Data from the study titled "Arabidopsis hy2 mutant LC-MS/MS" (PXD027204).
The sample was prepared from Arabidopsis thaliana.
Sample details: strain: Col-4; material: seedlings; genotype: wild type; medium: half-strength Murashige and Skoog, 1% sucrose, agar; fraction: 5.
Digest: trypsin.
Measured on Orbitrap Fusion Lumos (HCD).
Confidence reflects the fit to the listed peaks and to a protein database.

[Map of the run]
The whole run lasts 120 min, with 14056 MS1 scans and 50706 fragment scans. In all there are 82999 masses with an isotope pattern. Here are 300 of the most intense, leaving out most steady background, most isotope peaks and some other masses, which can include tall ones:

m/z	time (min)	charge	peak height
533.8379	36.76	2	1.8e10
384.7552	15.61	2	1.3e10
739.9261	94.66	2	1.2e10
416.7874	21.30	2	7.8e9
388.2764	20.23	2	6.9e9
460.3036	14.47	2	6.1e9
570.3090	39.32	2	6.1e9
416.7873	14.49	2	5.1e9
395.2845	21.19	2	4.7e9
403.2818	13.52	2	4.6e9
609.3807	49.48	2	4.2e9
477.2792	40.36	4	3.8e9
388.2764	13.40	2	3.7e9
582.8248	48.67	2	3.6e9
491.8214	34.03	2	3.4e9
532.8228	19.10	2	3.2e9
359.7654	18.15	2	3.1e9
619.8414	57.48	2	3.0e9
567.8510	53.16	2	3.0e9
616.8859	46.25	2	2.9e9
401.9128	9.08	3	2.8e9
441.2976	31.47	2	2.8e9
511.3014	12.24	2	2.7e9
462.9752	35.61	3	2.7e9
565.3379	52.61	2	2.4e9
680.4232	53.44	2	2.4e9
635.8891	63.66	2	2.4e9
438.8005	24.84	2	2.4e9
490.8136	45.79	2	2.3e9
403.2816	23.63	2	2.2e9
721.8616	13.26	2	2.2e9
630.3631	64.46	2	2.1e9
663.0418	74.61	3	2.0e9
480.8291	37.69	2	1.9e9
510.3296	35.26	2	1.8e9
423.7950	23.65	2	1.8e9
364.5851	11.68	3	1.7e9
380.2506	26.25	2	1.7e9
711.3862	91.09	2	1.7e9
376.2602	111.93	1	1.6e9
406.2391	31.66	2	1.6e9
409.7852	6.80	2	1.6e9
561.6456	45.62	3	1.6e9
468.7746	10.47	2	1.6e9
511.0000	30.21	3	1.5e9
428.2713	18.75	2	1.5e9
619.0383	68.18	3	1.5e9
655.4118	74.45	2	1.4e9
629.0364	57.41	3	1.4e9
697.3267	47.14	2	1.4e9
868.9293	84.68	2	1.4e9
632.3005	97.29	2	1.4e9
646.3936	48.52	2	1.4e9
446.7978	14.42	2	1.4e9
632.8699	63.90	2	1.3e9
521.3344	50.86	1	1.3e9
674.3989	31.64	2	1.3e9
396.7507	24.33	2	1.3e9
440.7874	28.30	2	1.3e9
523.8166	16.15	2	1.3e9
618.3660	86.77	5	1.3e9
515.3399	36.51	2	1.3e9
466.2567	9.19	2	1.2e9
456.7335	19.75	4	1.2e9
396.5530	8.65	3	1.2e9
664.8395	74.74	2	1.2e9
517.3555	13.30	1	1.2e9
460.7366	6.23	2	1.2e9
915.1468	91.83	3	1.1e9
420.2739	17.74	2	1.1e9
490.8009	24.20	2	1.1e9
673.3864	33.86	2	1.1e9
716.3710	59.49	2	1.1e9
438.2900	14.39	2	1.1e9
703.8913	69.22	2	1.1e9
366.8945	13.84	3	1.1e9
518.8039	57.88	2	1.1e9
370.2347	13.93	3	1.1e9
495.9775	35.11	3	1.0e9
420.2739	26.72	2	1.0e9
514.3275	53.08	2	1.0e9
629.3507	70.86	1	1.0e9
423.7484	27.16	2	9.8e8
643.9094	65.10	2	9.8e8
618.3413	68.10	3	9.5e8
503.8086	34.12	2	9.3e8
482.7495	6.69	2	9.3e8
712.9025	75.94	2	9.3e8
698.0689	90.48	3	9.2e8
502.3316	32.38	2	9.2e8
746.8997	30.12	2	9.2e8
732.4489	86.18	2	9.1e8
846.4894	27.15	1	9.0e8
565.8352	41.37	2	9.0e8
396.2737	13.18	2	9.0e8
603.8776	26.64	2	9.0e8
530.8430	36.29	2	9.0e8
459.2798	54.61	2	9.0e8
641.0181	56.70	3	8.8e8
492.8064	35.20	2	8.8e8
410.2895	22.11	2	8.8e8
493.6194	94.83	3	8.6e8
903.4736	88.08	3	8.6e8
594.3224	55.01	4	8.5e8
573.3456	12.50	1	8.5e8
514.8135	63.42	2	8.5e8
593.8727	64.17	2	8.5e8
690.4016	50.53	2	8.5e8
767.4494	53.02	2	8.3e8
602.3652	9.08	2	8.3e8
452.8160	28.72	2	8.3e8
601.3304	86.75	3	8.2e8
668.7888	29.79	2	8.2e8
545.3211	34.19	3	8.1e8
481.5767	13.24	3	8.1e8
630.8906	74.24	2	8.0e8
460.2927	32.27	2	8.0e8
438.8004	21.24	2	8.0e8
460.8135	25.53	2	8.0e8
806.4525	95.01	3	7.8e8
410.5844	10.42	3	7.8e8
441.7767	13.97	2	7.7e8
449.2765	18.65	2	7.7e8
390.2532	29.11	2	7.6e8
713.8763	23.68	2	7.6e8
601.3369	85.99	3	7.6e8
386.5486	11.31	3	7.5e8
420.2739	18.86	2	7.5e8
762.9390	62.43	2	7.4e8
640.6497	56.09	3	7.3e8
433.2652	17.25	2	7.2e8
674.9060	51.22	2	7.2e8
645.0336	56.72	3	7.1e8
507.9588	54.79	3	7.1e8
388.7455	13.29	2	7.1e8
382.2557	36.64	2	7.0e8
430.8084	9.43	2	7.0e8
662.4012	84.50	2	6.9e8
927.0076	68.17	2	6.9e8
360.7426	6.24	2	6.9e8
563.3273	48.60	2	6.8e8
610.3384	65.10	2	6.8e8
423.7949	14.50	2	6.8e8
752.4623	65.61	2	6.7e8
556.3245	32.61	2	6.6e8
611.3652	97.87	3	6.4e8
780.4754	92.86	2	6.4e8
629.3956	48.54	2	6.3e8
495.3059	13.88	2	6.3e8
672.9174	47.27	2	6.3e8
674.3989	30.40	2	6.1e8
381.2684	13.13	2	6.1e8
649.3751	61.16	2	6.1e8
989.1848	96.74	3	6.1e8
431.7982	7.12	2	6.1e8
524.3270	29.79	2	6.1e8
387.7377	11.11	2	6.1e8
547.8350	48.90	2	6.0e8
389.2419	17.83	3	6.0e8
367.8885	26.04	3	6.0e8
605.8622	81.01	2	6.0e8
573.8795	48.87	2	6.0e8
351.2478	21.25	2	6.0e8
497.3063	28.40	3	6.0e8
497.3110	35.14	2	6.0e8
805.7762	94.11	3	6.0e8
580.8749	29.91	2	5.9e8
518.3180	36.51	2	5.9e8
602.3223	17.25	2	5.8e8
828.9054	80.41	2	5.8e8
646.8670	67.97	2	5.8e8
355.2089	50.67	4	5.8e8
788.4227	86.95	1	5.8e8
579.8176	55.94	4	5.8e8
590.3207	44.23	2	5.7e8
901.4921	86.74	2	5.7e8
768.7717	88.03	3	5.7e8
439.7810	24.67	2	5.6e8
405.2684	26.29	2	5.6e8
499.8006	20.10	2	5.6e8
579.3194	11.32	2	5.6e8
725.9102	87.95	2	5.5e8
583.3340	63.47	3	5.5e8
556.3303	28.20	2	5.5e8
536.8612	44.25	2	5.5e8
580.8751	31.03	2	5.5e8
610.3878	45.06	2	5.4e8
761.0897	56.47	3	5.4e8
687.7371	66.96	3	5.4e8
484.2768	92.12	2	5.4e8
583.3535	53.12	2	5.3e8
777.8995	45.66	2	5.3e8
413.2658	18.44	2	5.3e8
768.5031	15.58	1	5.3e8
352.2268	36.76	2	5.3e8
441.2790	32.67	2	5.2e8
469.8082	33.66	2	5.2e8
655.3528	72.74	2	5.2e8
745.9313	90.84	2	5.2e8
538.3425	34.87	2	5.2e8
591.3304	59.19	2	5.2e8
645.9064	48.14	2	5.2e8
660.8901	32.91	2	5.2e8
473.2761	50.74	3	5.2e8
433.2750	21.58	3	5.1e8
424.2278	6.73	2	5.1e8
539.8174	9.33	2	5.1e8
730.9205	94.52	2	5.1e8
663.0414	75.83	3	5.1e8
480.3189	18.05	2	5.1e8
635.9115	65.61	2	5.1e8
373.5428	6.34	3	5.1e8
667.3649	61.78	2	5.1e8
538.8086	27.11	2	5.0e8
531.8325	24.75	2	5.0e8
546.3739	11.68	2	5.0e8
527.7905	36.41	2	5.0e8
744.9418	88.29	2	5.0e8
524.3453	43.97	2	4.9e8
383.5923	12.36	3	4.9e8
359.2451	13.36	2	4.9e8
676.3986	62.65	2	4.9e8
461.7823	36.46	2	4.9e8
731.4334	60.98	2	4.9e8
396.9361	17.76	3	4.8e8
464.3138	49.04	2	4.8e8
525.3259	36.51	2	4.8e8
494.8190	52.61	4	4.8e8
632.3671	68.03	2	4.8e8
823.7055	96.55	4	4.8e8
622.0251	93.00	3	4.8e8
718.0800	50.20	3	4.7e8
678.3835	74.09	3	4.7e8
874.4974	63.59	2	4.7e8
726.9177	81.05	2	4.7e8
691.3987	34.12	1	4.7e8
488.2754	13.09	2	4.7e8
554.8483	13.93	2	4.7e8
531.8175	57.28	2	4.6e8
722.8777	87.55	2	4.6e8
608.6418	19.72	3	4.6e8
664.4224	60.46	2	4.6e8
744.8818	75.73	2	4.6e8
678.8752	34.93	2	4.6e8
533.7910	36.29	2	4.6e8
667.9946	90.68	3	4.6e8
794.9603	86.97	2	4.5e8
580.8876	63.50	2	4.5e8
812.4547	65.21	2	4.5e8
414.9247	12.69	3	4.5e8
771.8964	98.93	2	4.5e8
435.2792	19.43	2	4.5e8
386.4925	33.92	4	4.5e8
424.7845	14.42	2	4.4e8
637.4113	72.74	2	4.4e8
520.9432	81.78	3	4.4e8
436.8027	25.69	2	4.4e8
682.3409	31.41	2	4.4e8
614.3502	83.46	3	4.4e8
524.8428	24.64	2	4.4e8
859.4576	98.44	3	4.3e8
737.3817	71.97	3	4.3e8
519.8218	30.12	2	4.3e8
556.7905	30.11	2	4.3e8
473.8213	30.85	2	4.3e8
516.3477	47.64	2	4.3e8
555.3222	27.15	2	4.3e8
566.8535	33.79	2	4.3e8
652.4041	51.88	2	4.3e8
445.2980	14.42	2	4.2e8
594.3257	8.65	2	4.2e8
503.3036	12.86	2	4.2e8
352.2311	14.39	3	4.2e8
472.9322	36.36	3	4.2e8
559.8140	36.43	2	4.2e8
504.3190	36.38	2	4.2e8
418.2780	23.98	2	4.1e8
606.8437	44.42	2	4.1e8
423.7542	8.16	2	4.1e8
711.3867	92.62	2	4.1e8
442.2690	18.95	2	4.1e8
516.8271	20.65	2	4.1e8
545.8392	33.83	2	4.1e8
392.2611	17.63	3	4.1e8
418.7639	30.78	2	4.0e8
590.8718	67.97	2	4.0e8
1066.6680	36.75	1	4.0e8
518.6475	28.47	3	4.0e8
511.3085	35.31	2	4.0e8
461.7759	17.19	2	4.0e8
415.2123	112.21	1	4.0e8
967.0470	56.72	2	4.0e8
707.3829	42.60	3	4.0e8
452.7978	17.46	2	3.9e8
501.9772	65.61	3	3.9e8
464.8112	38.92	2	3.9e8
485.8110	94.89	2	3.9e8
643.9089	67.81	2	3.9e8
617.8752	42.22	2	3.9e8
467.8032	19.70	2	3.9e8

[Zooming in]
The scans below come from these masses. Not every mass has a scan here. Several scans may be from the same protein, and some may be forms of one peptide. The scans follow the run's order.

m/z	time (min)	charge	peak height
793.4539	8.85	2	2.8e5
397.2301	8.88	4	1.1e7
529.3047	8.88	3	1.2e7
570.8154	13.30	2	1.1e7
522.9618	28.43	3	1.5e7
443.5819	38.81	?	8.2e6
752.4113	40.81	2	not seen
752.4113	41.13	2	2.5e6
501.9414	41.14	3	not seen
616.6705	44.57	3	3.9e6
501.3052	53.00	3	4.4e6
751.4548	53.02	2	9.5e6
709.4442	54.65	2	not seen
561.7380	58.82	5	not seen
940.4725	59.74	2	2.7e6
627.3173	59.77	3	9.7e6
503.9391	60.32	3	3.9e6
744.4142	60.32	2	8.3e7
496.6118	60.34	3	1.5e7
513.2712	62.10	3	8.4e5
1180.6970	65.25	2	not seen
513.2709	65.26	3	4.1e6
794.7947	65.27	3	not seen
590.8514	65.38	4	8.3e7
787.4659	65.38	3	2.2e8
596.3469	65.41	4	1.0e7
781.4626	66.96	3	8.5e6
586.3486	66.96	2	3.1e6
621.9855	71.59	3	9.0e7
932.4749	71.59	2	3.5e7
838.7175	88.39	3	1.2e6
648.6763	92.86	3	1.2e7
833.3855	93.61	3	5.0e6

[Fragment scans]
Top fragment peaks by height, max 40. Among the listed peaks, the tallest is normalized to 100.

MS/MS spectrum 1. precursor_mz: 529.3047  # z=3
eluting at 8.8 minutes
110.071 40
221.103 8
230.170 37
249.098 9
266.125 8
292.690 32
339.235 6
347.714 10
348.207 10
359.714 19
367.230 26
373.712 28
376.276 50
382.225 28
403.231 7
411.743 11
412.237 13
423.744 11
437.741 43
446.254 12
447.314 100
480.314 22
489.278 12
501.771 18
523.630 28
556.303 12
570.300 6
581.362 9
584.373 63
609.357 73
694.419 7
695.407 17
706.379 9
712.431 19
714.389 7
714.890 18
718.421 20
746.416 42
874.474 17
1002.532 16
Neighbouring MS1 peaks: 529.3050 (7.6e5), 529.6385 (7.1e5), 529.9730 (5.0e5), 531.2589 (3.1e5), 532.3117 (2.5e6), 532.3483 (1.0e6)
Candidates, best first:
1. (+229.16)-HLEHQQHAK(+229.16) 99%
Protein: AT4g30010/F6G3_40 (At4g30010, Q9SZV4)
Annotated peaks: 376.276 y(1), 447.314 y(2), 584.373 y(3), 292.690 y(3)²⁺, 712.431 y(4), 489.278 y(6)²⁺, 367.230 b(1), 480.314 b(2), 609.357 b(3), 746.416 b(4), 373.712 b(4)²⁺, 874.474 b(5), 437.741 b(5)²⁺, 1002.532 b(6), 501.771 b(6)²⁺, 570.300 b(7)²⁺, 694.419 y(4)-H2O, 695.407 y(4)-NH3, 348.207 y(4)-NH3²⁺, 412.237 y(5)-NH3²⁺, 339.235 a(1), 581.362 a(3), 718.421 a(4), 523.630 precursor-NH3³⁺, 266.125 HQ internal, 110.071 Imm-H, 230.170 cleaved tag

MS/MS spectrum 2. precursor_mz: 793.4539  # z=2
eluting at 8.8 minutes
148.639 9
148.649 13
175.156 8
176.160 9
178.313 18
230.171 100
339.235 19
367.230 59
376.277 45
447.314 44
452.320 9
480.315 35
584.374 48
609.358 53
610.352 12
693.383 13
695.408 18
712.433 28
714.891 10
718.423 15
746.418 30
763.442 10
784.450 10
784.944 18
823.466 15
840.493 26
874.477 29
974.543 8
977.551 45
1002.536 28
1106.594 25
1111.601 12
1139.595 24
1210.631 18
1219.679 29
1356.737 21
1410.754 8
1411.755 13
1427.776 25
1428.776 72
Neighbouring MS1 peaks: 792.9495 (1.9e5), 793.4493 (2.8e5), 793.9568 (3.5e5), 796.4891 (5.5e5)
Same neutral mass as scan 1, in a different charge state and at about the same time. Recurring here: scan 1's b(3), b(4), b(5), b(6), y(1), y(2), y(3) and y(4).
Candidates, best first:
1. (+229.16)-HLEHQQHAK(+229.16) 99%
Protein: AT4g30010/F6G3_40 (At4g30010, Q9SZV4)
Annotated peaks: 376.277 y(1), 447.314 y(2), 584.374 y(3), 712.433 y(4), 840.493 y(5), 977.551 y(6), 1106.594 y(7), 1219.679 y(8), 367.230 b(1), 480.315 b(2), 609.358 b(3), 746.418 b(4), 874.477 b(5), 1002.536 b(6), 1139.595 b(7), 1210.631 b(8), 695.408 y(4)-NH3, 823.466 y(5)-NH3, 339.235 a(1), 452.320 a(2), 718.423 a(4), 974.543 a(6), 1111.601 a(7), 784.450 precursor-H2O²⁺, 784.944 precursor-NH3²⁺, 230.171 cleaved tag

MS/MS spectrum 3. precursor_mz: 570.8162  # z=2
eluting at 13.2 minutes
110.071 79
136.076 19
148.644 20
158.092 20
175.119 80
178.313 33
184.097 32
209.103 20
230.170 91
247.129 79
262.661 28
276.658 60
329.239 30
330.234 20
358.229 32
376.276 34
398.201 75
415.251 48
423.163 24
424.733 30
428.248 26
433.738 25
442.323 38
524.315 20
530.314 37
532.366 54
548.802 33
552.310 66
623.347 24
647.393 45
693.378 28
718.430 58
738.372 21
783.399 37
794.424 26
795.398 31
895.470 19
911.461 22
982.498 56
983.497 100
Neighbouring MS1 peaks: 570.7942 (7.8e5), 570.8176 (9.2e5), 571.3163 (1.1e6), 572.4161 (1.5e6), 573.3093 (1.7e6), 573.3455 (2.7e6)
Candidates, best first:
1. (+229.16)-QATYTTAR 99%
Protein: Mitochondrial dicarboxylate/tricarboxylate transporter DTC (DTC, Q9C5M0)
Annotated peaks: 175.119 y(1), 783.399 y(7), 358.229 b(1), 530.314 b(3), 693.378 b(4), 794.424 b(5), 895.470 b(6), 158.092 y(1)-NH3, 330.234 a(1), 136.076 Imm-Y, 230.170 cleaved tag

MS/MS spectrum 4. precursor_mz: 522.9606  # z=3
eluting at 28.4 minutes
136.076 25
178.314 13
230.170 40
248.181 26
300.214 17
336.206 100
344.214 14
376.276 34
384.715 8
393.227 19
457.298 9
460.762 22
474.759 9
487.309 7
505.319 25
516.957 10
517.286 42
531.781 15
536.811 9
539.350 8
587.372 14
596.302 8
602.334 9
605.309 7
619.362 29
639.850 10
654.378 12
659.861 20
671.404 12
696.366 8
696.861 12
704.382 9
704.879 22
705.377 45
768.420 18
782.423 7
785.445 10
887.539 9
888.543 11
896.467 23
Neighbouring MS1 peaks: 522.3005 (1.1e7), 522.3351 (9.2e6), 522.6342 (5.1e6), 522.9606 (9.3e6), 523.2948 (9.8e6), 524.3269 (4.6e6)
Candidates, best first:
1. (+229.16)-RGLDNYNEK(+229.16) 99%
Protein: AT4g30010/F6G3_40 (At4g30010, Q9SZV4)
Annotated peaks: 376.276 y(1), 505.319 y(2), 619.362 y(3), 782.423 y(4), 896.467 y(5), 671.404 b(4), 336.206 b(4)²⁺, 785.445 b(5), 393.227 b(5)²⁺, 474.759 b(6)²⁺, 531.781 b(7)²⁺, 596.302 b(8)²⁺, 487.309 y(2)-H2O, 602.334 y(3)-NH3, 539.350 b(3)-NH3, 654.378 b(4)-NH3, 768.420 b(5)-NH3, 384.715 b(5)-NH3²⁺, 516.957 precursor-H2O³⁺, 517.286 precursor-NH3³⁺, 136.076 Imm-Y, 230.170 cleaved tag

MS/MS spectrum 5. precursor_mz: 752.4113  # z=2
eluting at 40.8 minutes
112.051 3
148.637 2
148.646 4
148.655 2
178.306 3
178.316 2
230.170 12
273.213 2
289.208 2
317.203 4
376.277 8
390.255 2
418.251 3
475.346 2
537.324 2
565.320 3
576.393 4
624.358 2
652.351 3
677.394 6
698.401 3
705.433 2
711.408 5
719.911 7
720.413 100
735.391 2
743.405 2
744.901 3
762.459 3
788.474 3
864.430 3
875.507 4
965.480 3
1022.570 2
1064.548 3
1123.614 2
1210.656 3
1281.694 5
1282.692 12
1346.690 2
Candidates, best first:
1. (+229.16)-STFSM(+15.99)ETVK(+229.16) 90%
Protein: AT4g30010/F6G3_40 (At4g30010, Q9SZV4)
Annotated peaks: 376.277 y(1), 475.346 y(2), 576.393 y(3), 705.433 y(4), 317.203 b(1), 418.251 b(2), 565.320 b(3), 652.351 b(4), 788.474 y(5)-CH4SO, 875.507 y(6)-CH4SO, 1022.570 y(7)-CH4SO, 735.391 b(5)-CH4SO, 864.430 b(6)-CH4SO, 965.480 b(7)-CH4SO, 1064.548 b(8)-CH4SO, 289.208 a(1), 390.255 a(2), 537.324 a(3), 624.358 a(4), 720.413 precursor-CH4SO²⁺, 743.405 precursor-H2O²⁺, 230.170 cleaved tag

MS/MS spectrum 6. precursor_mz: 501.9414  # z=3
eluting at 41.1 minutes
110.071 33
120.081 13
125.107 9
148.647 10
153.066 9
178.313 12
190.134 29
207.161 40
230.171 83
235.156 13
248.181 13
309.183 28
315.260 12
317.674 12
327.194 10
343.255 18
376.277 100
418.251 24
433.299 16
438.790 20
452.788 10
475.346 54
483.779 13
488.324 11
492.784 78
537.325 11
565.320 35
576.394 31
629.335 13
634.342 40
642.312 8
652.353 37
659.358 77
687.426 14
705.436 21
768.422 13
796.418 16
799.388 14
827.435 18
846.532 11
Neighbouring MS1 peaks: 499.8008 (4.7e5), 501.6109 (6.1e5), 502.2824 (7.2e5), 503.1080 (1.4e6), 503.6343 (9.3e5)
Same neutral mass as scan 5, in a different charge state and at about the same time. Recurring here: scan 5's b(2), b(3), b(4), y(1), y(2), y(3) and y(4).
Candidates, best first:
1. (+229.16)-STFSM(+15.99)ETVK(+229.16) 99%
Protein: AT4g30010/F6G3_40 (At4g30010, Q9SZV4)
Annotated peaks: 376.277 y(1), 475.346 y(2), 576.394 y(3), 705.436 y(4), 418.251 b(2), 565.320 b(3), 652.353 b(4), 799.388 b(5), 687.426 y(4)-H2O, 634.342 b(4)-H2O, 537.325 a(3), 120.081 Imm-F, 230.171 cleaved tag

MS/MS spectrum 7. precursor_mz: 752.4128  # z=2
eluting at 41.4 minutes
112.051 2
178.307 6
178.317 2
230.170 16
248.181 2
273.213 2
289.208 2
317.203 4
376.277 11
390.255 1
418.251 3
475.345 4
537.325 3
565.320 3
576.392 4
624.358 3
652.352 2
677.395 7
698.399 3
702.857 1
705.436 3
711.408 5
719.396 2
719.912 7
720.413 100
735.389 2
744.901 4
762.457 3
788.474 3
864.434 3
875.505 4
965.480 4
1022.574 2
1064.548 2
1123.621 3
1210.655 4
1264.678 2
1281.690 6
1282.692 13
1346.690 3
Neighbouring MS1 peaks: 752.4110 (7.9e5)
Same precursor as scan 5. Recurring here: that scan's b(1), b(2), b(3), b(4), y(1), y(2), y(3) and y(4).
Candidates, best first:
1. (+229.16)-STFSM(+15.99)ETVK(+229.16) 99%
Protein: AT4g30010/F6G3_40 (At4g30010, Q9SZV4)
Annotated peaks: 376.277 y(1), 475.345 y(2), 576.392 y(3), 705.436 y(4), 317.203 b(1), 418.251 b(2), 565.320 b(3), 652.352 b(4), 788.474 y(5)-CH4SO, 875.505 y(6)-CH4SO, 1022.574 y(7)-CH4SO, 1123.621 y(8)-CH4SO, 735.389 b(5)-CH4SO, 864.434 b(6)-CH4SO, 965.480 b(7)-CH4SO, 1064.548 b(8)-CH4SO, 289.208 a(1), 390.255 a(2), 537.325 a(3), 624.358 a(4), 720.413 precursor-CH4SO²⁺, 230.170 cleaved tag

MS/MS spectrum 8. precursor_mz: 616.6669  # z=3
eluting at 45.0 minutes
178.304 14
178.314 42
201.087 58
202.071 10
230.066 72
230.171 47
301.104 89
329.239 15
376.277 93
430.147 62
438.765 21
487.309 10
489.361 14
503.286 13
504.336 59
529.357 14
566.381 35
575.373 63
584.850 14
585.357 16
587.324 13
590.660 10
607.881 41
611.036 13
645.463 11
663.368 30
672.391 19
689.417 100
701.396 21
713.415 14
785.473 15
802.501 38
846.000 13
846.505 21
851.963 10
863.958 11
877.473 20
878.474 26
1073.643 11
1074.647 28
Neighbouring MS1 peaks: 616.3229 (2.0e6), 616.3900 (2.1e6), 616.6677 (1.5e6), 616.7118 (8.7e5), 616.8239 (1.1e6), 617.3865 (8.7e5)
Candidates, best first: unknown

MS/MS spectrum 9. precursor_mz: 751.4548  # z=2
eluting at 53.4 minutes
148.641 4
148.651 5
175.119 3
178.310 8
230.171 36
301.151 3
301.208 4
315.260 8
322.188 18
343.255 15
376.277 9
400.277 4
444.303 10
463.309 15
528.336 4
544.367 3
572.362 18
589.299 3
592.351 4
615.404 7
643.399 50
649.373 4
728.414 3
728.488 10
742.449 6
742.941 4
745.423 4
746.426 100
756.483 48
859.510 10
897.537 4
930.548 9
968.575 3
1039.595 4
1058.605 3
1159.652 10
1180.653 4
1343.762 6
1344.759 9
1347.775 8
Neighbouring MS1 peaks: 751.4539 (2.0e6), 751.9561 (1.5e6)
Candidates, best first:
1. (+229.16)-LTQAIPGESK(+229.16) 99%
Protein: Plant UBX domain-containing protein 7 (PUX7, Q94JZ8)
Annotated peaks: 376.277 y(1), 463.309 y(2), 592.351 y(3), 649.373 y(4), 746.426 y(5), 859.510 y(6), 930.548 y(7), 1058.605 y(8), 1159.652 y(9), 343.255 b(1), 444.303 b(2), 572.362 b(3), 643.399 b(4), 756.483 b(5), 1039.595 b(8), 728.414 y(5)-H2O, 315.260 a(1), 544.367 a(3), 615.404 a(4), 728.488 a(5), 742.449 precursor-H2O²⁺, 742.941 precursor-NH3²⁺, 301.151 TQA internal, 230.171 cleaved tag

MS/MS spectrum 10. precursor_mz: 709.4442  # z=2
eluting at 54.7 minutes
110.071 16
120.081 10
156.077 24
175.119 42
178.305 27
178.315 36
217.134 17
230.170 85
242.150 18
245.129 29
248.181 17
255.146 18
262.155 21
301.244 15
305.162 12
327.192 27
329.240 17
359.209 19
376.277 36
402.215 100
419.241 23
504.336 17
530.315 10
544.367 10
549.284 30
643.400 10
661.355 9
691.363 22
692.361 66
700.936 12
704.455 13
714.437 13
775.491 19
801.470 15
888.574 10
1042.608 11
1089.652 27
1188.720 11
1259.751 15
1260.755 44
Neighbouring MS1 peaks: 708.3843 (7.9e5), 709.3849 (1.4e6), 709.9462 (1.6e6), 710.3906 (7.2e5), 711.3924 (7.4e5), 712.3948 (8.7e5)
Candidates, best first:
1. (+229.16)-VGGSIASIQK(+229.16) 99%
Protein: AP-5 complex subunit zeta-1 (At3g15160, Q8H1F1)
Annotated peaks: 376.277 y(1), 504.336 y(2), 704.455 y(4), 775.491 y(5), 888.574 y(6), 1089.652 y(9), 329.240 b(1), 530.315 b(4), 643.400 b(5), 714.437 b(6), 801.470 b(7), 1042.608 b(9), 301.244 a(1), 700.936 precursor-NH3²⁺, 230.170 cleaved tag

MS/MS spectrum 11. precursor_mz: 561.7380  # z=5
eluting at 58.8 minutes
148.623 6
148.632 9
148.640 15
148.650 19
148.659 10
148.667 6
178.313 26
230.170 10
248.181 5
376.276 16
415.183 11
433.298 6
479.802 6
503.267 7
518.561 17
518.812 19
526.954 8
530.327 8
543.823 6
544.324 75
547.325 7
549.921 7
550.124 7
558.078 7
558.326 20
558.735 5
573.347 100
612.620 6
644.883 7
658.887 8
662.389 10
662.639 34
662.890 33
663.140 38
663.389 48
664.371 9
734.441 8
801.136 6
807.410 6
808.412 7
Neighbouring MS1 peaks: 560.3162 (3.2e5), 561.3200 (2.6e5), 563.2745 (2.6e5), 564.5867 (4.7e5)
Candidates, best first: no peptide assigned

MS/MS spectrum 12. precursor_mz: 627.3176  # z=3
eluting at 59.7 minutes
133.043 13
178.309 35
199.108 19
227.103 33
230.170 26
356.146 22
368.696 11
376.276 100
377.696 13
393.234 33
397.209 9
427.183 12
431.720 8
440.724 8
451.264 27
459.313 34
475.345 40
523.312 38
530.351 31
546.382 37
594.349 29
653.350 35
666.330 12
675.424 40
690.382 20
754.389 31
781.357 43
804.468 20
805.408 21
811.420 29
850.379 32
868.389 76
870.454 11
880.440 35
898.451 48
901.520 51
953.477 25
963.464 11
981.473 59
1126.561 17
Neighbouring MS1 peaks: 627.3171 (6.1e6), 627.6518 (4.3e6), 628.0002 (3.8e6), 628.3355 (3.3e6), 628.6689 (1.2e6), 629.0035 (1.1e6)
Candidates, best first:
1. (+229.16)-YPYTGSLDC(+57.02)AM(+15.99)K(+229.16) 99%
Protein: Mitochondrial dicarboxylate/tricarboxylate transporter DTC (DTC, Q9C5M0)
Annotated peaks: 376.276 y(1), 523.312 y(2), 594.349 y(3), 377.696 y(4)²⁺, 393.234 b(1), 653.350 b(3), 811.420 b(5), 898.451 b(6), 1126.561 b(8), 459.313 y(2)-CH4SO, 530.351 y(3)-CH4SO, 690.382 y(4)-CH4SO, 805.408 y(5)-CH4SO, 880.440 b(6)-H2O, 870.454 a(6), 133.043 Imm-C(cam), 230.170 cleaved tag
Probable second peptide in the scan: (+229.16)-SYGEDSLPEEAVK(+229.16) [z=3] - 475.345 y(2), 546.382 y(3), 666.330 b(4), 675.424 y(4), 781.357 b(5), 804.468 y(5), 868.389 b(6), 901.520 y(6), 981.473 b(7)

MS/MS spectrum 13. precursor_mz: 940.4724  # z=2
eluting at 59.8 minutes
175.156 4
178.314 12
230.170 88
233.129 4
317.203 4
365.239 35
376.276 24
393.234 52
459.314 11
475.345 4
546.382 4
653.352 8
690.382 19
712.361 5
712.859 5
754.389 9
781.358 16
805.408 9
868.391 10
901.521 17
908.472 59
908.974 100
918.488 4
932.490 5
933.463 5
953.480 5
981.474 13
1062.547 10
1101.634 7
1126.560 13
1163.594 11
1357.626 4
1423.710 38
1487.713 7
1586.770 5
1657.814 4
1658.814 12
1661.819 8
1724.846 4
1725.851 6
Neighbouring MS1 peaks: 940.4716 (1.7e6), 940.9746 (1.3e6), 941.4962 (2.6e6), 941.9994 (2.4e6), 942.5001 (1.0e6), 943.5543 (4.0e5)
The same neutral mass as scan 12, at another charge and at about the same time. Recurring here: that scan's b(1), b(3), b(8) and y(1).
Candidates, best first:
1. (+229.16)-YPYTGSLDC(+57.02)AM(+15.99)K(+229.16) 99%
Protein: Mitochondrial dicarboxylate/tricarboxylate transporter DTC (DTC, Q9C5M0)
Annotated peaks: 376.276 y(1), 1487.713 y(11), 393.234 b(1), 653.352 b(3), 1126.560 b(8), 1357.626 b(10), 459.314 y(2)-CH4SO, 690.382 y(4)-CH4SO, 805.408 y(5)-CH4SO, 918.488 y(6)-CH4SO, 1062.547 y(8)-CH4SO, 1163.594 y(9)-CH4SO, 1423.710 y(11)-CH4SO, 365.239 a(1), 908.472 precursor-CH4SO²⁺, 230.170 cleaved tag, 908.974 precursor-CH4SO²⁺ iso1

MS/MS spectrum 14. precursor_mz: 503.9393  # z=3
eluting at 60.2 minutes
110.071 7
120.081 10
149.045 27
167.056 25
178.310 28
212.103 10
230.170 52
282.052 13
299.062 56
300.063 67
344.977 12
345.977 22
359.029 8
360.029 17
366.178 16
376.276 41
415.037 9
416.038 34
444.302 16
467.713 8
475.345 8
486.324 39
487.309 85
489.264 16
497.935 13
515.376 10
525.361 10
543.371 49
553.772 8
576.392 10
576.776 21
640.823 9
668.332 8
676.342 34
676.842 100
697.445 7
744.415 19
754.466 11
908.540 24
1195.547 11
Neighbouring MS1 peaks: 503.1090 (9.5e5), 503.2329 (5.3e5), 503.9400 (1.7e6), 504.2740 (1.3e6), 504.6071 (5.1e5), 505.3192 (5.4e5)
Candidates, best first:
1. (+229.16)-STFSMETVK(+229.16) with a sodium ion in place of a proton (+21.982 Da) (unlocalised) 40%
Protein: AT4g30010/F6G3_40 (At4g30010, Q9SZV4), if the peptide is right
Annotated peaks: 376.276 y(1), 475.345 y(2), 576.392 y(3), 497.935 precursor-H2O³⁺, 120.081 Imm-F, 230.170 cleaved tag

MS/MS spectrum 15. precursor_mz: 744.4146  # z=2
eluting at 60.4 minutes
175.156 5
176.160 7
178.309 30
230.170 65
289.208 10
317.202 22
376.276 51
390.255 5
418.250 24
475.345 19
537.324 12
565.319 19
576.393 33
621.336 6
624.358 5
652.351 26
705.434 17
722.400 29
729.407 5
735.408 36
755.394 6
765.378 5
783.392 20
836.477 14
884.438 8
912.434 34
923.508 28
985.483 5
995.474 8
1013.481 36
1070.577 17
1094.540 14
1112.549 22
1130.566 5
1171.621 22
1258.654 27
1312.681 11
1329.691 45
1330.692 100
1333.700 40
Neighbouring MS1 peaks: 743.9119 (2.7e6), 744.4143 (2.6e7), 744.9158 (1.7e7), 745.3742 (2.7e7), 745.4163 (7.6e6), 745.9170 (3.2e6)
Against scan 6, this peptide measures about 15.99 Da lighter. Recurring here: scan 6's b(2), b(3), b(4), y(1), y(2), y(3) and y(4). Moved by the same mass: scan 6's b(5) to 783.392.
Candidates, best first:
1. (+229.16)-STFSMETVK(+229.16) 99%
Protein: AT4g30010/F6G3_40 (At4g30010, Q9SZV4)
Annotated peaks: 376.276 y(1), 475.345 y(2), 576.393 y(3), 705.434 y(4), 836.477 y(5), 923.508 y(6), 1070.577 y(7), 1171.621 y(8), 317.202 b(1), 418.250 b(2), 565.319 b(3), 652.351 b(4), 783.392 b(5), 912.434 b(6), 1013.481 b(7), 1112.549 b(8), 765.378 b(5)-H2O, 995.474 b(7)-H2O, 1094.540 b(8)-H2O, 289.208 a(1), 390.255 a(2), 537.324 a(3), 624.358 a(4), 755.394 a(5), 884.438 a(6), 985.483 a(7), 735.408 precursor-H2O²⁺, 230.170 cleaved tag

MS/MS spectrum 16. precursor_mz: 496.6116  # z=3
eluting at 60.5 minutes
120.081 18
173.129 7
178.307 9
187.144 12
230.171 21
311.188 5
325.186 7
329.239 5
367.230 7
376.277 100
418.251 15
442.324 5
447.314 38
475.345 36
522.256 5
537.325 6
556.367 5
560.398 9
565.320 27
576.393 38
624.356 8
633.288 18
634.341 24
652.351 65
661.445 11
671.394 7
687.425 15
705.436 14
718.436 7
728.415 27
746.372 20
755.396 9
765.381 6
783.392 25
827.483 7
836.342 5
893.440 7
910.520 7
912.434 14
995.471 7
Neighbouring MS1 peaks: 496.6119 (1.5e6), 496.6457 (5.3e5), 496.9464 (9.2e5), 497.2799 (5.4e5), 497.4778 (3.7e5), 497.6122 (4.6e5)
Same neutral mass as scan 15, at another charge and at about the same time. Shared peaks include that scan's b(3), b(4), b(5), b(6), y(1), y(2), y(3) and y(4).
Candidates, best first:
1. (+229.16)-STFSMETVK(+229.16) 99%
Protein: AT4g30010/F6G3_40 (At4g30010, Q9SZV4)
Annotated peaks: 376.277 y(1), 475.345 y(2), 576.393 y(3), 705.436 y(4), 418.251 b(2), 565.320 b(3), 652.351 b(4), 783.392 b(5), 912.434 b(6), 687.425 y(4)-H2O, 634.341 b(4)-H2O, 765.381 b(5)-H2O, 995.471 b(7)-H2O, 537.325 a(3), 624.356 a(4), 755.396 a(5), 120.081 Imm-F, 230.171 cleaved tag

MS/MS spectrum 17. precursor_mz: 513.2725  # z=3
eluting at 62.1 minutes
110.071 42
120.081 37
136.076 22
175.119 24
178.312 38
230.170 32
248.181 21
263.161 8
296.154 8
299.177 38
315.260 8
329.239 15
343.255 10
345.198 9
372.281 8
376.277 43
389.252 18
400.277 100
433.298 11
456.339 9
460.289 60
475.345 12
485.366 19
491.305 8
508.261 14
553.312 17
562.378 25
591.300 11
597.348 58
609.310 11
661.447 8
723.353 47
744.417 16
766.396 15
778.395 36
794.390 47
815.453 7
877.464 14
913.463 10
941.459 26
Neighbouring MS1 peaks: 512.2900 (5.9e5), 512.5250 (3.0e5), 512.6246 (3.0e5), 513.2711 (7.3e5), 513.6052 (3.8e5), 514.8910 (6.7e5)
Candidates, best first:
1. (+229.16)-N(+0.98)YTNAFHALTR 99%
Protein: Mitochondrial dicarboxylate/tricarboxylate transporter DTC (DTC, Q9C5M0)
Annotated peaks: 175.119 y(1), 389.252 y(3), 460.289 y(4), 597.348 y(5), 299.177 y(5)²⁺, 744.417 y(6), 815.453 y(7), 345.198 b(1), 508.261 b(2), 609.310 b(3), 723.353 b(4), 794.390 b(5), 941.459 b(6), 591.300 b(3)-H2O, 766.396 a(5), 913.463 a(6), 110.071 Imm-H, 120.081 Imm-F, 136.076 Imm-Y, 230.170 cleaved tag

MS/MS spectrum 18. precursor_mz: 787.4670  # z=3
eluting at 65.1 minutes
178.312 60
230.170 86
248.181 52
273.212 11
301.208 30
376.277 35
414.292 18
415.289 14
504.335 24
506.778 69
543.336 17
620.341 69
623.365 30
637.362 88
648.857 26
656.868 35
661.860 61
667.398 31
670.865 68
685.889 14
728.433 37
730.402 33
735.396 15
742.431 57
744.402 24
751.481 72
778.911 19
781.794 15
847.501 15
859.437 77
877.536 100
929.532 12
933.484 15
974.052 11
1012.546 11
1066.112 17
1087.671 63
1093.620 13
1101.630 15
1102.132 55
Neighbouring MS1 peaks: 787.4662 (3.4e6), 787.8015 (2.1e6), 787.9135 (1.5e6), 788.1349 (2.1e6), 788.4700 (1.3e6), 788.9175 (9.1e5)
Candidates, best first:
1. (+229.16)-AIESNDGK(+229.16)PLPLYQK(+229.16) 99%
Protein: Mitochondrial dicarboxylate/tricarboxylate transporter DTC (DTC, Q9C5M0)
Annotated peaks: 376.277 y(1), 504.335 y(2), 667.398 y(3), 877.536 y(5), 1087.671 y(7), 751.481 y(9)²⁺, 974.052 y(13)²⁺, 301.208 b(1), 414.292 b(2), 543.336 b(3), 859.437 b(6), 637.362 b(8)²⁺, 685.889 b(9)²⁺, 742.431 b(10)²⁺, 847.501 b(12)²⁺, 273.212 a(1), 781.794 precursor-NH3³⁺, 415.289 GK(+229.16) internal, 230.170 cleaved tag

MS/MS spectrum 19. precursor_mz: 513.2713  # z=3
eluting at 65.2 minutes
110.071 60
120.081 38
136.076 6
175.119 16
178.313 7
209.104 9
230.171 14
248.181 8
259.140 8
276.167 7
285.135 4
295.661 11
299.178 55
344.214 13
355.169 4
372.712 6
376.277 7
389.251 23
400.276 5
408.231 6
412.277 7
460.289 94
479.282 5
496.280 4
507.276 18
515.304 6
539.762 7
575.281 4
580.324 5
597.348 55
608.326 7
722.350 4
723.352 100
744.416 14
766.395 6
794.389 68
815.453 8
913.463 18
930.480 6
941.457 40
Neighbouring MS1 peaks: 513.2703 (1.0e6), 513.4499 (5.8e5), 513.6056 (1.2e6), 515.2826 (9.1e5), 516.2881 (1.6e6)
Same precursor as scan 17, but 3 min later. A modification may sit on another residue here, which would move the fragments between the two sites. The peaks in common include that scan's b(6), y(1), y(3), y(4), y(5), y(5)²⁺, y(6) and y(7).
Candidates, best first:
1. (+229.16)-NYTN(+0.98)AFHALTR 99%
Protein: Mitochondrial dicarboxylate/tricarboxylate transporter DTC (DTC, Q9C5M0)
Annotated peaks: 175.119 y(1), 276.167 y(2), 389.251 y(3), 460.289 y(4), 597.348 y(5), 299.178 y(5)²⁺, 744.416 y(6), 372.712 y(6)²⁺, 815.453 y(7), 408.231 y(7)²⁺, 930.480 y(8), 344.214 b(1), 507.276 b(2), 608.326 b(3), 723.352 b(4), 794.389 b(5), 941.457 b(6), 539.762 b(7)²⁺, 575.281 b(8)²⁺, 259.140 y(2)-NH3, 913.463 y(8)-NH3, 479.282 a(2), 766.395 a(5), 209.104 HA internal, 285.135 FH internal, 110.071 Imm-H, 120.081 Imm-F, 136.076 Imm-Y, 230.171 cleaved tag

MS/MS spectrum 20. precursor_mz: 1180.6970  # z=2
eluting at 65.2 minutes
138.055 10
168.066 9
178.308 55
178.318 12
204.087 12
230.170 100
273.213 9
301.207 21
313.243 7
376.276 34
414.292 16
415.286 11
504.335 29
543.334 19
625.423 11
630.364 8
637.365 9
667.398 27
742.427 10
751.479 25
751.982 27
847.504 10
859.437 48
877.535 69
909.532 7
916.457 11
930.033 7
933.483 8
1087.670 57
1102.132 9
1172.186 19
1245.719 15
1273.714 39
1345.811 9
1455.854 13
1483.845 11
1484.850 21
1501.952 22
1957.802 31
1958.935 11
The same neutral mass as scan 18, in a different charge state and at about the same time. Shared peaks include that scan's b(10)²⁺, b(12)²⁺, y(1), y(2), y(3), y(5), y(7) and y(9)²⁺.
Candidates, best first:
1. (+229.16)-AIESNDGK(+229.16)PLPLYQK(+229.16) 99%
Protein: Mitochondrial dicarboxylate/tricarboxylate transporter DTC (DTC, Q9C5M0)
Annotated peaks: 376.276 y(1), 504.335 y(2), 667.398 y(3), 877.535 y(5), 1087.670 y(7), 1501.952 y(9), 751.479 y(9)²⁺, 909.532 y(12)²⁺, 301.207 b(1), 414.292 b(2), 543.334 b(3), 630.364 b(4), 859.437 b(6), 916.457 b(7), 1273.714 b(8), 637.365 b(8)²⁺, 1483.845 b(10), 742.427 b(10)²⁺, 847.504 b(12)²⁺, 273.213 a(1), 1245.719 a(8), 1455.854 a(10), 1172.186 precursor-NH3²⁺, 415.286 GK(+229.16) internal, 625.423 GK(+229.16)PL internal, 230.170 cleaved tag, 751.982 y(9)²⁺ iso1

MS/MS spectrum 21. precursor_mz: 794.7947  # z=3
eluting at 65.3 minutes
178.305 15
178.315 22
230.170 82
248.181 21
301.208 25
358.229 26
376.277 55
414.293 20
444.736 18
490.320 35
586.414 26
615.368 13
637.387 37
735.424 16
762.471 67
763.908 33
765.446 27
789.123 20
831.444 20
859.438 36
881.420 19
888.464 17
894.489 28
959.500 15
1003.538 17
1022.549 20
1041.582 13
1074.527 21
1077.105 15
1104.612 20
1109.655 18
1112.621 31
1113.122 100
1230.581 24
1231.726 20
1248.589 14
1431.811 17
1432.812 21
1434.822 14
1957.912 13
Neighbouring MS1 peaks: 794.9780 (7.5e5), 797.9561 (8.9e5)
Candidates, best first: unassigned

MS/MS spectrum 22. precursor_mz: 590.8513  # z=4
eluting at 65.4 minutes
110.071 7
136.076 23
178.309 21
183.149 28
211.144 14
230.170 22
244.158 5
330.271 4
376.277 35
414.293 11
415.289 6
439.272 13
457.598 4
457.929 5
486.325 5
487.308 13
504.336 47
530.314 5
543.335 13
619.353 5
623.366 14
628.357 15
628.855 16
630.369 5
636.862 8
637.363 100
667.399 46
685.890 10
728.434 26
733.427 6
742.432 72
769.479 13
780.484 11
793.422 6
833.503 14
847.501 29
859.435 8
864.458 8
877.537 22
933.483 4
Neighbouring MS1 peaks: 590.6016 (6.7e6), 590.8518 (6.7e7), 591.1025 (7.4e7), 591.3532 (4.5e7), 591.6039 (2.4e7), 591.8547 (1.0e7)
Same neutral mass as scan 18, at another charge and at about the same time. Recurring here: scan 18's b(8)²⁺, b(9)²⁺, b(10)²⁺, b(12)²⁺, y(1), y(2), y(3) and y(5).
Candidates, best first:
1. (+229.16)-AIESNDGK(+229.16)PLPLYQK(+229.16) 99%
Protein: Mitochondrial dicarboxylate/tricarboxylate transporter DTC (DTC, Q9C5M0)
Annotated peaks: 376.277 y(1), 504.336 y(2), 667.399 y(3), 780.484 y(4), 877.537 y(5), 439.272 y(5)²⁺, 414.293 b(2), 543.335 b(3), 630.369 b(4), 859.435 b(6), 637.363 b(8)²⁺, 685.890 b(9)²⁺, 742.432 b(10)²⁺, 847.501 b(12)²⁺, 486.325 y(2)-H2O, 487.308 y(2)-NH3, 244.158 y(2)-NH3²⁺, 628.357 b(8)-H2O²⁺, 628.855 b(8)-NH3²⁺, 733.427 b(10)-H2O²⁺, 183.149 PL-CO internal, 211.144 PL internal, 415.289 GK(+229.16) internal, 530.314 DGK(+229.16) internal, 136.076 Imm-Y, 230.170 cleaved tag

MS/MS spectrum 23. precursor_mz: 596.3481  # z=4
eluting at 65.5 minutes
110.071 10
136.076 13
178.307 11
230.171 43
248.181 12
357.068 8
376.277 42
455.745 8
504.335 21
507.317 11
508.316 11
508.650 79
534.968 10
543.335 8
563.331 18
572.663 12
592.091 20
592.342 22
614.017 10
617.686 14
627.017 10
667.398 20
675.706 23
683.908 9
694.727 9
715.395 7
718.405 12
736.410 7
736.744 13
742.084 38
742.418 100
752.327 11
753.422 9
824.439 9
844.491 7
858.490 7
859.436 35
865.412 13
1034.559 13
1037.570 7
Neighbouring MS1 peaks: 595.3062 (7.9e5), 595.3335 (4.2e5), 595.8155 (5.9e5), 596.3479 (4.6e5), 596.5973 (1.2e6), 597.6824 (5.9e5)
Candidates, best first: no confident match

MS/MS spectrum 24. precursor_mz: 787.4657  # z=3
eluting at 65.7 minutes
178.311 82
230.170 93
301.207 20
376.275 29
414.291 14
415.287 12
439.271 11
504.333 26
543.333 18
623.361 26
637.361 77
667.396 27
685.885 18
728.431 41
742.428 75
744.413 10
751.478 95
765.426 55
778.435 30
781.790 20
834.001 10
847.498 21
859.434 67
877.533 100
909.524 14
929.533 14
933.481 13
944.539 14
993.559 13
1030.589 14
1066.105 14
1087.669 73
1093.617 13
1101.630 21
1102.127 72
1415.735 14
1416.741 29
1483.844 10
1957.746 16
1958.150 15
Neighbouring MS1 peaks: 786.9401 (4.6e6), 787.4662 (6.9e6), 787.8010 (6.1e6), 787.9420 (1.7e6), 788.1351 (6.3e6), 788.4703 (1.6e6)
Same neutral mass as scan 22, at another charge and at about the same time. The peaks in common include that scan's b(9)²⁺, b(10)²⁺, b(12)²⁺, y(1), y(2), y(3), y(5) and y(5)²⁺.
Candidates, best first:
1. (+229.16)-AIESNDGK(+229.16)PLPLYQK(+229.16) 99%
Protein: Mitochondrial dicarboxylate/tricarboxylate transporter DTC (DTC, Q9C5M0)
Annotated peaks: 376.275 y(1), 504.333 y(2), 667.396 y(3), 877.533 y(5), 439.271 y(5)²⁺, 1087.669 y(7), 751.478 y(9)²⁺, 909.524 y(12)²⁺, 1030.589 y(14)²⁺, 301.207 b(1), 414.291 b(2), 543.333 b(3), 744.413 b(5), 859.434 b(6), 637.361 b(8)²⁺, 685.885 b(9)²⁺, 1483.844 b(10), 742.428 b(10)²⁺, 847.498 b(12)²⁺, 781.790 precursor-NH3³⁺, 415.287 GK(+229.16) internal, 230.170 cleaved tag

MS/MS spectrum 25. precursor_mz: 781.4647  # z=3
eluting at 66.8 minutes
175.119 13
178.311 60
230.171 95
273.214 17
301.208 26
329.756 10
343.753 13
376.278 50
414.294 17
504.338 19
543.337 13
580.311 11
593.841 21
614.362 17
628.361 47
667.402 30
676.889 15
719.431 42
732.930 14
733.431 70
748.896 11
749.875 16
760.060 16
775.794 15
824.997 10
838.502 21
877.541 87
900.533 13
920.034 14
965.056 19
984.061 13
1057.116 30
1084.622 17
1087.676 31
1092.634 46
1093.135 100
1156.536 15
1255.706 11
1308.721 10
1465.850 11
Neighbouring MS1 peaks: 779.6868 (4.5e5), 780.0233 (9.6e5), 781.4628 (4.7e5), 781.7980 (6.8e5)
Compared with scan 24, the neutral mass is about 18.00 Da lighter. Recurring here: that scan's b(1), b(2), b(3), y(1), y(2), y(3), y(5) and y(7). Shifted by that mass, divided by the ion's charge: scan 24's b(8)²⁺ to 628.361, b(9)²⁺ to 676.889, b(10) to 1465.850, b(10)²⁺ to 733.431, b(12)²⁺ to 838.502.
Candidates, best first:
1. (+229.16)-AIESND(-18.01)GK(+229.16)PLPLYQK(+229.16) 55%
2. (+229.16)-AIES(-18.01)NDGK(+229.16)PLPLYQK(+229.16) 30%
The fragments leave the site open.
Protein: Mitochondrial dicarboxylate/tricarboxylate transporter DTC (DTC, Q9C5M0)
Annotated peaks, assuming the first: 376.278 y(1), 504.338 y(2), 667.402 y(3), 877.541 y(5), 1087.676 y(7), 900.533 y(12)²⁺, 965.056 y(13)²⁺, 301.208 b(1), 414.294 b(2), 543.337 b(3), 1255.706 b(8), 628.361 b(8)²⁺, 676.889 b(9)²⁺, 1465.850 b(10), 733.431 b(10)²⁺, 838.502 b(12)²⁺, 920.034 b(13)²⁺, 984.061 b(14)²⁺, 273.214 a(1), 775.794 precursor-NH3³⁺, 230.171 cleaved tag

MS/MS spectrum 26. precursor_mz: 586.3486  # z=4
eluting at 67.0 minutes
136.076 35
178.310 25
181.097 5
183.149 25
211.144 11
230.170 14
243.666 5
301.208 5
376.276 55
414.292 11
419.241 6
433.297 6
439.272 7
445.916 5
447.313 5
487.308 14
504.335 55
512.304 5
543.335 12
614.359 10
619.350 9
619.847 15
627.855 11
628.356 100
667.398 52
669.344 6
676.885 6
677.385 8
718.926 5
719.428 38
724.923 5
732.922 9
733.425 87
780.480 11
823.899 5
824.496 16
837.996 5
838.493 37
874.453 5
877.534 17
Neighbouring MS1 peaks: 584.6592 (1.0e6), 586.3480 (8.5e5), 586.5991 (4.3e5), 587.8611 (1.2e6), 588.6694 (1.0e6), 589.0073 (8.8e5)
Relative to scan 24, the neutral mass is about 18.01 Da lighter. The peaks in common include that scan's b(1), b(2), b(3), y(1), y(2), y(3), y(5) and y(5)²⁺. Shifted by that mass, divided by the ion's charge: that scan's b(8)²⁺ to 628.356, b(9)²⁺ to 676.885, b(10)²⁺ to 733.425, b(12)²⁺ to 838.493.
Candidates, best first:
1. (+229.16)-AIESND(-18.01)GK(+229.16)PLPLYQK(+229.16) 60%
2. (+229.16)-AIES(-18.01)NDGK(+229.16)PLPLYQK(+229.16) 30%
The fragments leave the site open.
Protein: Mitochondrial dicarboxylate/tricarboxylate transporter DTC (DTC, Q9C5M0)
Annotated peaks, assuming the first: 376.276 y(1), 504.335 y(2), 667.398 y(3), 780.480 y(4), 877.534 y(5), 439.272 y(5)²⁺, 301.208 b(1), 414.292 b(2), 543.335 b(3), 628.356 b(8)²⁺, 676.885 b(9)²⁺, 733.425 b(10)²⁺, 838.493 b(12)²⁺, 487.308 y(2)-NH3, 619.350 b(8)-H2O²⁺, 619.847 b(8)-NH3²⁺, 183.149 PL-CO internal, 211.144 PL internal, 512.304 D(-18.01)GK(+229.16) internal, 136.076 Imm-Y, 230.170 cleaved tag, 677.385 b(9)²⁺ iso1

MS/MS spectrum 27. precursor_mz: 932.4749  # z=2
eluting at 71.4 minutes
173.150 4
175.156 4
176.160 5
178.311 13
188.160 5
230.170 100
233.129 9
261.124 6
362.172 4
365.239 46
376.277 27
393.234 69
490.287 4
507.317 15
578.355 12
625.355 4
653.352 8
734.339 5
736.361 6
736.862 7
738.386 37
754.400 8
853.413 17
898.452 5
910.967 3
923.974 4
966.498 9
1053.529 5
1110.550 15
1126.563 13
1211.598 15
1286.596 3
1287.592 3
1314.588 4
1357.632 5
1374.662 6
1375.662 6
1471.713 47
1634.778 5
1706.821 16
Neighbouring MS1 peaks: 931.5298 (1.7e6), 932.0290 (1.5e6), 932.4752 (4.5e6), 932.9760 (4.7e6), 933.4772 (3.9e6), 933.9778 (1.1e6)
Relative to scan 13, the neutral mass is about 15.99 Da lighter. Shared peaks include scan 13's b(1), b(3), b(8), b(10) and y(1). Shifted by that mass: that scan's y(11) to 1471.713.
Candidates, best first:
1. (+229.16)-YPYTGSLDC(+57.02)AMK(+229.16) 99%
Protein: Mitochondrial dicarboxylate/tricarboxylate transporter DTC (DTC, Q9C5M0)
Annotated peaks: 376.277 y(1), 507.317 y(2), 578.355 y(3), 738.386 y(4), 853.413 y(5), 966.498 y(6), 1053.529 y(7), 1110.550 y(8), 1211.598 y(9), 1374.662 y(10), 1471.713 y(11), 736.361 y(11)²⁺, 393.234 b(1), 490.287 b(2), 653.352 b(3), 754.400 b(4), 898.452 b(6), 1126.563 b(8), 1286.596 b(9), 1357.632 b(10), 365.239 a(1), 625.355 a(3), 233.129 PY-CO internal, 261.124 PY internal, 362.172 PYT internal, 230.170 cleaved tag, 736.862 y(11)²⁺ iso1, 1287.592 b(9) iso1, 1375.662 y(10) iso1

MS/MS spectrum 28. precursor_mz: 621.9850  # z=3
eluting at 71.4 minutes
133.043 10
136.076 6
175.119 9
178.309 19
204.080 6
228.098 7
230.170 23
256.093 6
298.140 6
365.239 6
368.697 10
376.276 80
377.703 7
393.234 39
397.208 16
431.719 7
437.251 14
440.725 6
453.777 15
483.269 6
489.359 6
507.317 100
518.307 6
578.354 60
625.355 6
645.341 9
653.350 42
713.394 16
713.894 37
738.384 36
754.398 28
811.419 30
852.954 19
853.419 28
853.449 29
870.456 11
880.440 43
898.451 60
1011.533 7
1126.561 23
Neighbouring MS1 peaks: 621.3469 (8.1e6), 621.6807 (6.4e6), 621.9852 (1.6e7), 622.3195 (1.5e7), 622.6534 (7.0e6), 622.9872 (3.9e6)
The same neutral mass as scan 27, in a different charge state and at about the same time. Recurring here: that scan's b(4), b(6), b(8), y(1), y(2), y(3), y(4) and y(5).
Candidates, best first:
1. (+229.16)-YPYTGSLDC(+57.02)AMK(+229.16) 99%
Protein: Mitochondrial dicarboxylate/tricarboxylate transporter DTC (DTC, Q9C5M0)
Annotated peaks: 376.276 y(1), 507.317 y(2), 578.354 y(3), 738.384 y(4), 853.419 y(5), 393.234 b(1), 653.350 b(3), 754.398 b(4), 811.419 b(5), 898.451 b(6), 1011.533 b(7), 1126.561 b(8), 880.440 b(6)-H2O, 365.239 a(1), 625.355 a(3), 870.456 a(6), 133.043 Imm-C(cam), 136.076 Imm-Y, 230.170 cleaved tag

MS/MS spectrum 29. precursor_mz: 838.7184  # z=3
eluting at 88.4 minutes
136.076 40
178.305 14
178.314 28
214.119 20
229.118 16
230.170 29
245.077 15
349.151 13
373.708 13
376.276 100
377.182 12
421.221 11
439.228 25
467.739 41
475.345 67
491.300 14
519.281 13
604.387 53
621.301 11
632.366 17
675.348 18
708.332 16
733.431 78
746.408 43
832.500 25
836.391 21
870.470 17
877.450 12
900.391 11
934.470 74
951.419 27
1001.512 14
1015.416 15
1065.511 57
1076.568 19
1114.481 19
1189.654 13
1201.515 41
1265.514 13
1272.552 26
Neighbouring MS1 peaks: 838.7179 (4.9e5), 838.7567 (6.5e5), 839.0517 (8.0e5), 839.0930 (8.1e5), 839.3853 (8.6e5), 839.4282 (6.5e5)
Candidates, best first:
1. (+229.16)-AM(+15.99)ALNMGMLASYDQSAEYM(+15.99)R 90%
Protein: Mitochondrial dicarboxylate/tricarboxylate transporter DTC (DTC, Q9C5M0)
Annotated peaks: 900.391 y(7), 1015.416 y(8), 1265.514 y(10), 519.281 b(3), 632.366 b(4), 746.408 b(5), 877.450 b(6), 934.470 b(7), 1065.511 b(8), 421.221 y(3)-CH4SO, 621.301 y(5)-CH4SO, 708.332 y(6)-CH4SO, 836.391 y(7)-CH4SO, 951.419 y(8)-CH4SO, 1114.481 y(9)-CH4SO, 1201.515 y(10)-CH4SO, 1272.552 y(11)-CH4SO, 870.470 b(7)-CH4SO, 1001.512 b(8)-CH4SO, 136.076 Imm-Y, 230.170 cleaved tag

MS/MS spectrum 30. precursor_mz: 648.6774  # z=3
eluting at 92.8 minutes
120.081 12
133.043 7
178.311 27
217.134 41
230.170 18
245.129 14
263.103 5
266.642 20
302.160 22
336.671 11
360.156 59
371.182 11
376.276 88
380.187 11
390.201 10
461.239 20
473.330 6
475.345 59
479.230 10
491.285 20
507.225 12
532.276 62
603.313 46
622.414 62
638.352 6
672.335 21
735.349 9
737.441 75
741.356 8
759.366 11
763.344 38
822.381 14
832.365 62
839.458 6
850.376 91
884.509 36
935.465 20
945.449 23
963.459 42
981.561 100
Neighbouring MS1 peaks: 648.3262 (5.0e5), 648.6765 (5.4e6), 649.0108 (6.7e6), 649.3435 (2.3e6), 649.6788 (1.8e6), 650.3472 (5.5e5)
Candidates, best first:
1. (+229.16)-C(+57.02)AAAC(+57.02)SLPFDFVK(+229.16) 99%
Protein: Mitochondrial dicarboxylate/tricarboxylate transporter DTC (DTC, Q9C5M0)
Annotated peaks: 376.276 y(1), 475.345 y(2), 622.414 y(3), 737.441 y(4), 884.509 y(5), 981.561 y(6), 491.285 y(6)²⁺, 390.201 b(1), 461.239 b(2), 532.276 b(3), 603.313 b(4), 763.344 b(5), 850.376 b(6), 963.459 b(7), 832.365 b(6)-H2O, 945.449 b(7)-H2O, 735.349 a(5), 822.381 a(6), 935.465 a(7), 217.134 PF-CO internal, 245.129 PF internal, 263.103 FD internal, 360.156 PFD internal, 507.225 PFDF internal, 120.081 Imm-F, 133.043 Imm-C(cam), 230.170 cleaved tag

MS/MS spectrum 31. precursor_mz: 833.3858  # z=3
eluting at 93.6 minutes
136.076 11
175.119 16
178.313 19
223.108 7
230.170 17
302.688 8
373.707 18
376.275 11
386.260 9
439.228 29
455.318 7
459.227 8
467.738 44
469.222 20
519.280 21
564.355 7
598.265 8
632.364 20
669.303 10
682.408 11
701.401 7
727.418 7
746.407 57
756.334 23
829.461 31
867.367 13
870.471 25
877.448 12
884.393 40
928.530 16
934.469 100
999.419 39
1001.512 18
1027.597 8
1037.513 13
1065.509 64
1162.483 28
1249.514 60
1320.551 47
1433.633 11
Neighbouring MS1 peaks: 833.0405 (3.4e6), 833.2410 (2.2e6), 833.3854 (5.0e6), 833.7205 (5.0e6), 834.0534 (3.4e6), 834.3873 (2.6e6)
Relative to scan 29, this peptide measures about 16.00 Da lighter. The peaks in common include scan 29's b(3), b(4), b(5), b(6), b(7) and b(8). Moved by the same mass: scan 29's y(7) to 884.393, y(8) to 999.419, y(10) to 1249.514.
Candidates, best first:
1. (+229.16)-AM(+15.99)ALNMGMLASYDQSAEYMR 99%
Protein: Mitochondrial dicarboxylate/tricarboxylate transporter DTC (DTC, Q9C5M0)
Annotated peaks: 175.119 y(1), 469.222 y(3), 598.265 y(4), 669.303 y(5), 756.334 y(6), 884.393 y(7), 999.419 y(8), 1162.483 y(9), 1249.514 y(10), 1320.551 y(11), 1433.633 y(12), 519.280 b(3), 632.364 b(4), 746.407 b(5), 877.448 b(6), 934.469 b(7), 1065.509 b(8), 867.367 y(7)-NH3, 682.408 b(5)-CH4SO, 870.471 b(7)-CH4SO, 1001.512 b(8)-CH4SO, 1037.513 a(8), 136.076 Imm-Y, 230.170 cleaved tag

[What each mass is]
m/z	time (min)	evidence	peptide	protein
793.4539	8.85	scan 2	(+229.16)-HLEHQQHAK(+229.16)	AT4g30010/F6G3_40 (Q9SZV4)
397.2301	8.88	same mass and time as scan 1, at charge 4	(+229.16)-HLEHQQHAK(+229.16)	AT4g30010/F6G3_40 (Q9SZV4)
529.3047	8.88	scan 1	(+229.16)-HLEHQQHAK(+229.16)	AT4g30010/F6G3_40 (Q9SZV4)
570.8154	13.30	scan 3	(+229.16)-QATYTTAR	DTC
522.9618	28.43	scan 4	(+229.16)-RGLDNYNEK(+229.16)	AT4g30010/F6G3_40 (Q9SZV4)
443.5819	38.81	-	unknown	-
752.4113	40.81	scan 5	(+229.16)-STFSM(+15.99)ETVK(+229.16)	AT4g30010/F6G3_40 (Q9SZV4)
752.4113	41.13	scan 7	(+229.16)-STFSM(+15.99)ETVK(+229.16)	AT4g30010/F6G3_40 (Q9SZV4)
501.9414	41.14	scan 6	(+229.16)-STFSM(+15.99)ETVK(+229.16)	AT4g30010/F6G3_40 (Q9SZV4)
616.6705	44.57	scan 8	unknown	-
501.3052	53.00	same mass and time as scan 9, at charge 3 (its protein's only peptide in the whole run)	(+229.16)-LTQAIPGESK(+229.16)	PUX7 (rests on one peptide)
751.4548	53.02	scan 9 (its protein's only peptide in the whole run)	(+229.16)-LTQAIPGESK(+229.16)	PUX7 (rests on one peptide)
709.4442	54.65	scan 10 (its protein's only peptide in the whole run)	(+229.16)-VGGSIASIQK(+229.16)	AP-5 complex subunit zeta-1 (Q8H1F1) (rests on one peptide)
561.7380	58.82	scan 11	unknown	-
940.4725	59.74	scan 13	(+229.16)-YPYTGSLDC(+57.02)AM(+15.99)K(+229.16)	DTC
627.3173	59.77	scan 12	(+229.16)-YPYTGSLDC(+57.02)AM(+15.99)K(+229.16)	DTC
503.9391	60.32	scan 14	(+229.16)-STFSMETVK(+229.16) plus a sodium ion in place of a proton (+21.982 Da), site not determined (only a guess)	AT4g30010/F6G3_40 (Q9SZV4), if the peptide is right
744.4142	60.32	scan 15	(+229.16)-STFSMETVK(+229.16)	AT4g30010/F6G3_40 (Q9SZV4)
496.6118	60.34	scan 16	(+229.16)-STFSMETVK(+229.16)	AT4g30010/F6G3_40 (Q9SZV4)
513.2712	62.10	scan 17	(+229.16)-N(+0.98)YTNAFHALTR	DTC
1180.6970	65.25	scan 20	(+229.16)-AIESNDGK(+229.16)PLPLYQK(+229.16)	DTC
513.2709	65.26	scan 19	(+229.16)-NYTN(+0.98)AFHALTR	DTC
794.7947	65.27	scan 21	unknown	-
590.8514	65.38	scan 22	(+229.16)-AIESNDGK(+229.16)PLPLYQK(+229.16)	DTC
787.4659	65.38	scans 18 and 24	(+229.16)-AIESNDGK(+229.16)PLPLYQK(+229.16)	DTC
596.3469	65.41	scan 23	unknown	-
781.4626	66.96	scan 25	(+229.16)-AIESND(-18.01)GK(+229.16)PLPLYQK(+229.16) (site uncertain)	DTC
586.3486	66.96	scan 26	(+229.16)-AIESND(-18.01)GK(+229.16)PLPLYQK(+229.16) (site uncertain)	DTC
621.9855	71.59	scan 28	(+229.16)-YPYTGSLDC(+57.02)AMK(+229.16)	DTC
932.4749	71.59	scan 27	(+229.16)-YPYTGSLDC(+57.02)AMK(+229.16)	DTC
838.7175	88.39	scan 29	(+229.16)-AM(+15.99)ALNMGMLASYDQSAEYM(+15.99)R	DTC
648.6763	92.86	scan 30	(+229.16)-C(+57.02)AAAC(+57.02)SLPFDFVK(+229.16)	DTC
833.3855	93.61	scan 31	(+229.16)-AM(+15.99)ALNMGMLASYDQSAEYMR	DTC

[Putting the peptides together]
- Scans 1, 2, 4, 5, 6, 7, 15 and 16: 3 peptides of AT4g30010/F6G3_40 (At4g30010, Q9SZV4). These scans cover residues 24-32, 37-45 and 77-85 of its 90 residues. Scan 14 may belong here too.
- Scans 3, 12, 13, 17, 18, 19, 20, 22, 24, 25, 26, 27, 28, 29, 30 and 31: 6 peptides of Mitochondrial dicarboxylate/tricarboxylate transporter DTC (DTC, Q9C5M0). These scans cover residues 76-83, 94-108, 146-156, 177-196, 217-229 and 243-254 of its 298 residues.